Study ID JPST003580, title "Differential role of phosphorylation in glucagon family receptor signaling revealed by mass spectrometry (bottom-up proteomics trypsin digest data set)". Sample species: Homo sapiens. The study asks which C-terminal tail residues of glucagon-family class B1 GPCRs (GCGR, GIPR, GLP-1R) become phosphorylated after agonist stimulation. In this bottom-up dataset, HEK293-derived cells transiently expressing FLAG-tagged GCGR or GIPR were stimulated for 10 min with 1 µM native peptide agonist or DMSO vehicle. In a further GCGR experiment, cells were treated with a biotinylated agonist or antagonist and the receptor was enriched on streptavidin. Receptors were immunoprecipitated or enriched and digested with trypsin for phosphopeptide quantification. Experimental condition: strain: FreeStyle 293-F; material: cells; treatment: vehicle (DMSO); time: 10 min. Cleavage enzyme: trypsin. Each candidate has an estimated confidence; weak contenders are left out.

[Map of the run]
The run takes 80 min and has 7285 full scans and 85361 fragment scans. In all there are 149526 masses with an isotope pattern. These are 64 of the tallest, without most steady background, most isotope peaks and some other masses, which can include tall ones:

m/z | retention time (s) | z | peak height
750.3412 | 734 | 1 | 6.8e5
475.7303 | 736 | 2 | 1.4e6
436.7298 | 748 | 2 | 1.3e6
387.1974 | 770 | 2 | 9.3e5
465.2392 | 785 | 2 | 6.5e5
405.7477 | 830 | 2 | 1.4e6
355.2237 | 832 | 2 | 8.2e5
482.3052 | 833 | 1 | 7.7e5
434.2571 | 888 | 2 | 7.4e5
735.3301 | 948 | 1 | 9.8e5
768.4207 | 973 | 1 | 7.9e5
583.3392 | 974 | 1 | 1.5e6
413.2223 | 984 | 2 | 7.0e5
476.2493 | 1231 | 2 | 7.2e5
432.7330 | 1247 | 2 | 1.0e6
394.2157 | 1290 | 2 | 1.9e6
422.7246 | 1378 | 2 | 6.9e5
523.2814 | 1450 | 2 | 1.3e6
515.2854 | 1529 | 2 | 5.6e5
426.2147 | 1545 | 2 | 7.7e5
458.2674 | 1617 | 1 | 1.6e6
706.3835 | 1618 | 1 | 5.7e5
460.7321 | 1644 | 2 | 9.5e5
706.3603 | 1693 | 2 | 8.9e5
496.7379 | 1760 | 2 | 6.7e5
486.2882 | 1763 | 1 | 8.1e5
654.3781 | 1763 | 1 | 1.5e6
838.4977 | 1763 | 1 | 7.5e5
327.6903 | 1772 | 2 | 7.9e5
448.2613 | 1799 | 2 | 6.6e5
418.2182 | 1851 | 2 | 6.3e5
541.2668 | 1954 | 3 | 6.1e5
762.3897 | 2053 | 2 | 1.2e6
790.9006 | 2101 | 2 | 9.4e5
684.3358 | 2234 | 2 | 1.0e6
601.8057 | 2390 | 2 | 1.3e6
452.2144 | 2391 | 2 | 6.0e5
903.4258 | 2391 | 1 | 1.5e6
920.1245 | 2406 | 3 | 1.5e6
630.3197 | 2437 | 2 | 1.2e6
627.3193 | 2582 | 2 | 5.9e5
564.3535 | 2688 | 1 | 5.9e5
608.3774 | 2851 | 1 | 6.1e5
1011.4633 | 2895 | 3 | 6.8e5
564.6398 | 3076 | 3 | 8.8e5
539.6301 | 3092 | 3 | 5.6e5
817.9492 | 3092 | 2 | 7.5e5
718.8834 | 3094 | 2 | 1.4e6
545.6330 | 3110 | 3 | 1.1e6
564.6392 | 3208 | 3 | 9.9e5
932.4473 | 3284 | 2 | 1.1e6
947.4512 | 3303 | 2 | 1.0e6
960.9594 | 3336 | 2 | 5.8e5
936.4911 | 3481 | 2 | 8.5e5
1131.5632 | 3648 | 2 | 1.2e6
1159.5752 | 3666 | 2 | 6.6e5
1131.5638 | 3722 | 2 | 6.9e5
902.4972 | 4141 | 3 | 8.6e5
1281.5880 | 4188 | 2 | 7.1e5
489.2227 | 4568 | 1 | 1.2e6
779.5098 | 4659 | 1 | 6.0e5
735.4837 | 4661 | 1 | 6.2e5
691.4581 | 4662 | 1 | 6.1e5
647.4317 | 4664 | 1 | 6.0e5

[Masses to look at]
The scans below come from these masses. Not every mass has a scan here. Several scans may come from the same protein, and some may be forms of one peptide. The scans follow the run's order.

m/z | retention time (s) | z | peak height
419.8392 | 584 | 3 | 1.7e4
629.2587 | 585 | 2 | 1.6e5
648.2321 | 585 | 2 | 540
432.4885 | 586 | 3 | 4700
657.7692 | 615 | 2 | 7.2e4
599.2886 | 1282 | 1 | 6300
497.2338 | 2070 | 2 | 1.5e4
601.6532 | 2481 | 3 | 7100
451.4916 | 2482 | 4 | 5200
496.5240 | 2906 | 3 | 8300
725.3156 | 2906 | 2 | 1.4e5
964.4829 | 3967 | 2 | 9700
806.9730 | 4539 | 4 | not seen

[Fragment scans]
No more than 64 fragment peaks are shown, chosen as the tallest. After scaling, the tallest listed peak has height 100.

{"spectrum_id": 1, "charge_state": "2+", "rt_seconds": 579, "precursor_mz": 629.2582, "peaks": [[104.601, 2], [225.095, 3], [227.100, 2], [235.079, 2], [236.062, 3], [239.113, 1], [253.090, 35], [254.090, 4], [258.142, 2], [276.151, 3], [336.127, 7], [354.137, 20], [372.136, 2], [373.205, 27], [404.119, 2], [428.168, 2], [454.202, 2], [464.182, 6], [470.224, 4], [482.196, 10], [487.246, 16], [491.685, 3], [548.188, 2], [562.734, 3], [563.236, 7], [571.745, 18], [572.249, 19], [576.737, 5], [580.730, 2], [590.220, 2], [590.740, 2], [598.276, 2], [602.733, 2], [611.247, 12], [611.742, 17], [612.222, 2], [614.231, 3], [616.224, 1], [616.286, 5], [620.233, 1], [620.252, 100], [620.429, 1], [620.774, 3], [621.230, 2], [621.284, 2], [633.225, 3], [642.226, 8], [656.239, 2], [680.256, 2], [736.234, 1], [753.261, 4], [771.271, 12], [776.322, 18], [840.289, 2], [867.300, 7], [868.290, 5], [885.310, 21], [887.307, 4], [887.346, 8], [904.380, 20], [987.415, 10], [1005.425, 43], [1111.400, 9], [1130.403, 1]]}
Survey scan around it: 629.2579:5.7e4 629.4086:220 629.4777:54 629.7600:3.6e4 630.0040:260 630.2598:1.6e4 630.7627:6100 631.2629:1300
Annotated peaks: 276.15 (y2 +EK), 373.21 (y3 +P), 487.25 (y4 +N), 616.29 (y5 +E), 776.32 (y6 +C[Carbamidomethyl]), 904.38 (y7 +Q), 1005.43 (y8 +T), 571.75 (y9++ +H), 253.09 (b2 +DH), 354.14 (b3 +T), 482.20 (b4 +Q), 642.23 (b5 +C[Carbamidomethyl]), 771.27 (b6 +E), 885.31 (b7 +N), 491.69 (b8++ +P), 1111.40 (b9 +E), 258.14 (y2-H2O), 470.22 (y4-NH3), 598.28 (y5-H2O), 887.35 (y7-NH3), 987.42 (y8-H2O), 562.73 (y9-H2O++), 563.24 (y9-NH3++), 235.08 (b2-H2O), 336.13 (b3-H2O), 464.18 (b4-H2O), 753.26 (b6-H2O), 867.30 (b7-H2O), 868.29 (b7-NH3), 225.10 (a2), 454.20 (a4), 614.23 (a5), 620.25 (p-H2O++), 227.10 (internal PE), 239.11 (internal HT), 404.12 (internal C[Carbamidomethyl]EN), 572.25 (y9++ isotope)
Best candidate: DHTQC[Carbamidomethyl]ENPEK
Probability correct: 99%
Source protein: Gastric inhibitory polypeptide receptor (GIPR, P48546)

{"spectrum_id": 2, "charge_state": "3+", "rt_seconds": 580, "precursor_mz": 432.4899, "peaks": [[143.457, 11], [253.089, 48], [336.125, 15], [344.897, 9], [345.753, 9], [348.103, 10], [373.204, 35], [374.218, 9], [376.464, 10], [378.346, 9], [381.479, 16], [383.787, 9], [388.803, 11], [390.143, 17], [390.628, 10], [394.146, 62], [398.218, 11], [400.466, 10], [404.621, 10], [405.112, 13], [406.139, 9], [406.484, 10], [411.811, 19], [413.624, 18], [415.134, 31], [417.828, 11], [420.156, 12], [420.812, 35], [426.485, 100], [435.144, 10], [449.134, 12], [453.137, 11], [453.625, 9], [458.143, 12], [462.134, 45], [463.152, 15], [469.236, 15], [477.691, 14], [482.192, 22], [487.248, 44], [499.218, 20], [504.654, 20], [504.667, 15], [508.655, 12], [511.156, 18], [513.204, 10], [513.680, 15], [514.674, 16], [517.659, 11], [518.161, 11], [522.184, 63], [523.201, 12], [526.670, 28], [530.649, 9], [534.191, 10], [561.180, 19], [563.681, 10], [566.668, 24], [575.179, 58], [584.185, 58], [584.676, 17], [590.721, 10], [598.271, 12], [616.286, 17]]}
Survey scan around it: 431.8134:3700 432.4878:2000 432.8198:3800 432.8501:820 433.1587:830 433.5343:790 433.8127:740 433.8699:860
Against scan 1, this peptide measures about 37.95 Da heavier. The peaks in common include scan 1's b2, b4, y3 and y4. Shifted by that mass, divided by the ion's charge: scan 1's y9++ to 590.72.
Annotated peaks: 373.20 (y3 +PEK), 487.25 (y4 +N), 522.18 (y8++), 590.72 (y9++ +H), 394.15 (y9+++), 253.09 (b2 +DH), 482.19 (b4 +TQ), 405.11 (b6++ +C[Carbamidomethyl]E[Cation:Ca]), 462.13 (b7++ +N), 575.18 (b9++ +PE), 469.24 (y4-H2O), 463.15 (y7-NH3++), 513.68 (y8-NH3++), 336.13 (b3-H2O), 453.14 (b7-H2O++), 453.63 (b7-NH3++), 566.67 (b9-NH3++), 426.49 (p-H2O+++), 390.14 (internal TQC[Carbamidomethyl])
Best candidate: DHTQC[Carbamidomethyl]ENPEK and a calcium ion in place of two protons (+37.947 Da), position not fixed by the fragments
Probability correct: 90%
Source protein: Gastric inhibitory polypeptide receptor (GIPR, P48546)

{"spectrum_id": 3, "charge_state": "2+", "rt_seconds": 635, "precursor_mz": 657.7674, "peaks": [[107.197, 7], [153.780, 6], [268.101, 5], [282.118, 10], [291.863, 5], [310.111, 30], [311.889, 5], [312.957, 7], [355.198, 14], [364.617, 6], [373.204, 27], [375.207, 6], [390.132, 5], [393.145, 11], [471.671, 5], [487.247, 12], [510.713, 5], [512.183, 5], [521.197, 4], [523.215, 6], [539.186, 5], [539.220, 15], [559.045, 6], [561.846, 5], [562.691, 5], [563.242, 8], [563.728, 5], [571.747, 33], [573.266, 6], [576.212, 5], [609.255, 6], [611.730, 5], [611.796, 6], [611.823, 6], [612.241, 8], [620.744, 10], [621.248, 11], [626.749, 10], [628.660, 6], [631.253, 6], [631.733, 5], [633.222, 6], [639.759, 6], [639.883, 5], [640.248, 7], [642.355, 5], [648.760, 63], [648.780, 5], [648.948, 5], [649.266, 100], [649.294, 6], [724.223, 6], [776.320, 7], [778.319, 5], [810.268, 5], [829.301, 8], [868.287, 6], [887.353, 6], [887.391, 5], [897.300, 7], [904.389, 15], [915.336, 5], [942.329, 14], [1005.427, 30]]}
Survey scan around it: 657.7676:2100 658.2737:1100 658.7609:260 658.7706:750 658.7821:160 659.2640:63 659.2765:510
Relative to scan 1, the neutral mass is about 57.02 Da heavier. The peaks in common include that scan's y3, y4, y6, y7, y8 and y9++. Shifted by that mass: scan 1's b2 to 310.11, b4 to 539.22, b7 to 942.33.
Annotated peaks: 373.20 (y3 +PEK), 487.25 (y4 +N), 776.32 (y6 +C[Carbamidomethyl]E), 904.39 (y7 +Q), 1005.43 (y8 +T), 571.75 (y9++ +H), 310.11 (b2 +[Carbamidomethyl]-DH), 539.22 (b4 +TQ), 942.33 (b7 +C[Carbamidomethyl]EN), 471.67 (b7++), 355.20 (y3-H2O), 887.35 (y7-NH3), 563.24 (y9-NH3++), 393.15 (b3-H2O), 810.27 (b6-H2O), 576.21 (b9-NH3++), 282.12 (a2), 648.76 (p-H2O++), 649.27 (p-NH3++)
Best candidate: [Carbamidomethyl]-DHTQC[Carbamidomethyl]ENPEK
Probability correct: 80%
Also possible: something else (prob. 20%)
Source protein: Gastric inhibitory polypeptide receptor (GIPR, P48546), if the peptide is right

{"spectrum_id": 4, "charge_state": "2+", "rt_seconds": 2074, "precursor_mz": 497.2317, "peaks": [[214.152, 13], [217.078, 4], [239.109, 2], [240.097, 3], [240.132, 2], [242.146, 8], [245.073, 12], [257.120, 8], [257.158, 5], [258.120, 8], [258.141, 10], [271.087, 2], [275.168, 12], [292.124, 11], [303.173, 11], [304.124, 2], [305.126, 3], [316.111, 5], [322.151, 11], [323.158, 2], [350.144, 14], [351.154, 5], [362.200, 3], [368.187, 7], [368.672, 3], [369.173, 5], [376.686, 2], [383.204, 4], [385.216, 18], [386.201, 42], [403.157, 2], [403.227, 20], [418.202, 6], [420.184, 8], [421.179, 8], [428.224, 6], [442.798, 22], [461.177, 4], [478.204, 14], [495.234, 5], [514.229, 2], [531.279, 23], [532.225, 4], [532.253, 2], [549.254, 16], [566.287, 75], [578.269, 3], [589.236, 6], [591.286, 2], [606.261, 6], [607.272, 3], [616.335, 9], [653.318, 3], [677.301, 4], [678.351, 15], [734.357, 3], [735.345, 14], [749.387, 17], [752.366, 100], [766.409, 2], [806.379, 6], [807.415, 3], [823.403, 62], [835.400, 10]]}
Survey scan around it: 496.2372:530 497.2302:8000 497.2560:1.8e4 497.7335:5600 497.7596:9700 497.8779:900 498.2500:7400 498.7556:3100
Annotated peaks: 303.17 (y2 +QR), 418.20 (y3 +D), 531.28 (y4 +L), 678.35 (y5 +F), 749.39 (y6 +A), 245.07 (b2 +N[Deamidated]E), 316.11 (b3 +A), 217.08 (a2)
Best candidate: N[Deamidated]EAFLDQR
Probability correct: 70%
Also possible: something else (prob. 30%)
Source protein: Gastric inhibitory polypeptide receptor (GIPR, P48546), if the peptide is right

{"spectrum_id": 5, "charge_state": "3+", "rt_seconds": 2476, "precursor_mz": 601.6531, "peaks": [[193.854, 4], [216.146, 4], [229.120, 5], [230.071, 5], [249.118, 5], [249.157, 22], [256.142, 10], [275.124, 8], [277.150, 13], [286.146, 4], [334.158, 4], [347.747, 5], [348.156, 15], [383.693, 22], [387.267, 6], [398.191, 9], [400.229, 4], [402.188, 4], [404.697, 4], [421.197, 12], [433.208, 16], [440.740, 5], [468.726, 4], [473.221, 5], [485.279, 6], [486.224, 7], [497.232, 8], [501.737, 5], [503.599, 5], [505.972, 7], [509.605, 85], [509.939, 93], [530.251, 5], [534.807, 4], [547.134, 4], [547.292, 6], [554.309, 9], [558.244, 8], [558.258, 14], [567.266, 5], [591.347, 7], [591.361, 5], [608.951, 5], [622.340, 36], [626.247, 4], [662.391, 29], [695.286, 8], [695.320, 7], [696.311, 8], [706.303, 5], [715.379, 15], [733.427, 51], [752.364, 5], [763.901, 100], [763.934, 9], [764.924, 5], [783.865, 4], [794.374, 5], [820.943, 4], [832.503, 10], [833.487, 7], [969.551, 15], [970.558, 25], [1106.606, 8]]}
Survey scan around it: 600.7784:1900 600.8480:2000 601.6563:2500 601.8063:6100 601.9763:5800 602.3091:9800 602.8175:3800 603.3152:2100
Annotated peaks: 387.27 (y3 +VLR), 591.36 (y5 +GF), 662.39 (y6 +A), 733.43 (y7 +A), 832.50 (y8 +V), 969.55 (y9 +H), 485.28 (y9++), 1106.61 (y10 +H), 622.34 (y11++ +H), 715.38 (y12++ +W), 763.90 (y13++ +P), 509.61 (y13+++), 277.15 (b2 +YL), 486.22 (b7++), 249.16 (a2), 794.37 (internal PWHHHV), 509.94 (y13+++ isotope)
Best candidate: YLPWHHHVAAGFVLR
Probability correct: 99%
Source protein: Gastric inhibitory polypeptide receptor (GIPR, P48546)

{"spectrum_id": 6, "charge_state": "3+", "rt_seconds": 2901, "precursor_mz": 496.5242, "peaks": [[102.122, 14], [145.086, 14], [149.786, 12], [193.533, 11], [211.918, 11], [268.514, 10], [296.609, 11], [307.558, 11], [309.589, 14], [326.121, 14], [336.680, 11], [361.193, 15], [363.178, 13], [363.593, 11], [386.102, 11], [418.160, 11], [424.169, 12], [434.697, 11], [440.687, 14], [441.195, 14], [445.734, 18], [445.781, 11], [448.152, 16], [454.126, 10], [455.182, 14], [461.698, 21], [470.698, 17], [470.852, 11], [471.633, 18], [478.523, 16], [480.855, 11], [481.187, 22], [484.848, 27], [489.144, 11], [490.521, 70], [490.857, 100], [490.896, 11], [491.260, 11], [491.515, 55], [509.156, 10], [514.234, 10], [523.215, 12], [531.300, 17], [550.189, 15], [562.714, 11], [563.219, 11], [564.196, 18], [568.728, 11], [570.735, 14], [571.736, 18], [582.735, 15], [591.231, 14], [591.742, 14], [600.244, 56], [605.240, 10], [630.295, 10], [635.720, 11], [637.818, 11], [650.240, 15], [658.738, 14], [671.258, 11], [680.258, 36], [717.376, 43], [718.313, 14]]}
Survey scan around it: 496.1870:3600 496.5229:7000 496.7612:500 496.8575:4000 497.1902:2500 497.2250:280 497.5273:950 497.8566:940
Annotated peaks: 361.19 (y2 +WR), 531.30 (y4 +GL), 717.38 (y5 +W), 571.74 (y9++), 600.24 (y10++ +G), 680.26 (y11++ +C[Carbamidomethyl]), 563.22 (y9-NH3++), 671.26 (y11-H2O++), 490.52 (p-H2O+++), 490.86 (p-NH3+++)
Best candidate: QC[Carbamidomethyl]GSDGQWGLWR + a calcium ion in place of two protons (+37.947 Da) (site open)
Probability correct: 90%
Source protein: Gastric inhibitory polypeptide receptor (GIPR, P48546)

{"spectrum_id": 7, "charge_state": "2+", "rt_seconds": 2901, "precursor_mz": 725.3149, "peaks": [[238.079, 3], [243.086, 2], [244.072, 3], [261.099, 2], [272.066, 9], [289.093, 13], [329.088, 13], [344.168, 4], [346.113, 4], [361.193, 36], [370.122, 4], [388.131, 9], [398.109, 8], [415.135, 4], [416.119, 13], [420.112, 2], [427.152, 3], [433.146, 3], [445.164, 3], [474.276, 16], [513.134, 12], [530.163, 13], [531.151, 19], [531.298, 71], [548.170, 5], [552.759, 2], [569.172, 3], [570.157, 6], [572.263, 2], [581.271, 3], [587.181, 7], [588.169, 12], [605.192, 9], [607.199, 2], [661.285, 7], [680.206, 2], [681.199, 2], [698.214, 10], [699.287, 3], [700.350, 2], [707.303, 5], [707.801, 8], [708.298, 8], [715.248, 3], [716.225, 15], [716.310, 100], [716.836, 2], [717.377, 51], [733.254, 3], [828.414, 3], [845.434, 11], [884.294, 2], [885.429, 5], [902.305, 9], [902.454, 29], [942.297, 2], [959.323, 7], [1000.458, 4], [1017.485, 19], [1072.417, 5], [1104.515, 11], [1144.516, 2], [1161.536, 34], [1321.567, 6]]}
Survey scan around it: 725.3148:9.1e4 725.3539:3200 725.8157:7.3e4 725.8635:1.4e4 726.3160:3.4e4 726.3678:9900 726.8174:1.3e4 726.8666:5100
Relative to scan 6, the neutral mass is about 37.94 Da lighter. Recurring here: scan 6's y2, y4 and y5. Shifted by that mass, divided by the ion's charge: scan 6's y9++ to 552.76, y10++ to 581.27, y11++ to 661.29.
Annotated peaks: 361.19 (y2 +WR), 474.28 (y3 +L), 531.30 (y4 +G), 717.38 (y5 +W), 845.43 (y6 +Q), 902.45 (y7 +G), 1017.49 (y8 +D), 1104.52 (y9 +S), 552.76 (y9++), 1161.54 (y10 +G), 581.27 (y10++), 1321.57 (y11 +C[Carbamidomethyl]), 661.29 (y11++), 289.09 (b2 +QC[Carbamidomethyl]), 346.11 (b3 +G), 433.15 (b4 +S), 548.17 (b5 +D), 605.19 (b6 +G), 733.25 (b7 +Q), 344.17 (y2-NH3), 700.35 (y5-NH3), 828.41 (y6-NH3), 885.43 (y7-NH3), 1000.46 (y8-NH3), 1144.52 (y10-NH3), 572.26 (y10-H2O++), 272.07 (b2-NH3), 329.09 (b3-NH3), 415.14 (b4-H2O), 416.12 (b4-NH3), 530.16 (b5-H2O), 531.15 (b5-NH3), 587.18 (b6-H2O), 588.17 (b6-NH3), 715.25 (b7-H2O), 716.23 (b7-NH3), 902.31 (b8-NH3), 959.32 (b9-NH3), 1072.42 (b10-NH3), 261.10 (a2), 716.31 (p-H2O++), 420.11 (internal C[Carbamidomethyl]GSD)
Best candidate: QC[Carbamidomethyl]GSDGQWGLWR
Probability correct: 99%
Source protein: Gastric inhibitory polypeptide receptor (GIPR, P48546)

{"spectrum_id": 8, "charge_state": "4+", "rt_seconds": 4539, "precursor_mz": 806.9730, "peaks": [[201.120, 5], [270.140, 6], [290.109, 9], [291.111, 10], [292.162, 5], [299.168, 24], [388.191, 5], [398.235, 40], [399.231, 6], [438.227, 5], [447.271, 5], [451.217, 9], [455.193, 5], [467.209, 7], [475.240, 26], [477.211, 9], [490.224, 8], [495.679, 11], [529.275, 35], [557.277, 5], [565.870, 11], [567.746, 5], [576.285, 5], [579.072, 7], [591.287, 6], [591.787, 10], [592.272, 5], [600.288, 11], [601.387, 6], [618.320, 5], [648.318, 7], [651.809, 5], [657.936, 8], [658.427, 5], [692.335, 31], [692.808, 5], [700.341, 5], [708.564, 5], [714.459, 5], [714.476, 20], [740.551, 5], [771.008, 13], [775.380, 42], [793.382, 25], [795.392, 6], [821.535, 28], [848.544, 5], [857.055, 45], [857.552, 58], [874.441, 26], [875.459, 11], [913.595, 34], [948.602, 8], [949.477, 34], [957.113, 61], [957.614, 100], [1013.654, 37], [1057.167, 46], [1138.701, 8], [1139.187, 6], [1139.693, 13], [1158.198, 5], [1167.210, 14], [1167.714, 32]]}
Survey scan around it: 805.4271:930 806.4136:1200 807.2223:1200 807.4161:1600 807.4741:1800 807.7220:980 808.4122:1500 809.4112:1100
Annotated peaks: 565.87 (y9++), 601.39 (y10++ +A), 657.94 (y11++ +L), 714.48 (y12++ +L), 771.01 (y13++ +L), 821.54 (y14++ +T), 857.06 (y15++ +A), 913.60 (y16++ +L), 957.11 (y17++ +S), 1013.65 (y18++ +L), 1057.17 (y19++ +S), 1138.70 (y20++ +Y), 1167.21 (y21++ +G), 299.17 (b2 +[Carbamidomethyl]-LQ), 398.24 (b3 +V), 529.28 (b4 +M), 692.34 (b5 +Y), 793.38 (b6 +T), 949.48 (b8 +VG), 848.54 (y15-NH3++), 948.60 (y17-NH3++), 1158.20 (y21-H2O++), 775.38 (b6-H2O), 874.44 (b7-H2O), 201.12 (internal TV), 451.22 (internal YSLS), 857.55 (y15++ isotope), 957.61 (y17++ isotope), 1167.71 (y21++ isotope)
Best candidate: [Carbamidomethyl]-LQVMYTVGYSLSLATLLLALLILSLFRR
Probability correct: 75%
Also possible: something else (prob. 25%)
Source protein: Gastric inhibitory polypeptide receptor (GIPR, P48546), if the peptide is right

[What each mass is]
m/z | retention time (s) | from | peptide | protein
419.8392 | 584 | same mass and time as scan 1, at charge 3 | DHTQC[Carbamidomethyl]ENPEK | GIPR
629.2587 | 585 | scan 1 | DHTQC[Carbamidomethyl]ENPEK | GIPR
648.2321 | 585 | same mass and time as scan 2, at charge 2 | DHTQC[Carbamidomethyl]ENPEK, carrying a calcium ion in place of two protons (+37.947 Da) at an undetermined site | GIPR
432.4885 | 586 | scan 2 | DHTQC[Carbamidomethyl]ENPEK and a calcium ion in place of two protons (+37.947 Da), position not fixed by the fragments | GIPR
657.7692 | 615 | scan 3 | [Carbamidomethyl]-DHTQC[Carbamidomethyl]ENPEK (uncertain) | GIPR, if the peptide is right
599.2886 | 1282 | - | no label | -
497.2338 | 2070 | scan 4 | N[Deamidated]EAFLDQR (uncertain) | GIPR, if the peptide is right
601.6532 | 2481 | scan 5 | YLPWHHHVAAGFVLR | GIPR
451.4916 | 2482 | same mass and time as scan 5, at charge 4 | YLPWHHHVAAGFVLR | GIPR
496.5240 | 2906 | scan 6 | QC[Carbamidomethyl]GSDGQWGLWR plus a calcium ion in place of two protons (+37.947 Da), site not determined | GIPR
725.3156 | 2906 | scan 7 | QC[Carbamidomethyl]GSDGQWGLWR | GIPR
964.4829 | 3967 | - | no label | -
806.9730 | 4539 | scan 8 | [Carbamidomethyl]-LQVMYTVGYSLSLATLLLALLILSLFRR (uncertain) | GIPR, if the peptide is right

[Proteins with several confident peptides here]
- Scans 1, 2, 5, 6 and 7: 3 peptides of Gastric inhibitory polypeptide receptor (GIPR, P48546). These scans cover residues 87-123 of its 466 residues. Scans 3, 4 and 8 may belong here too.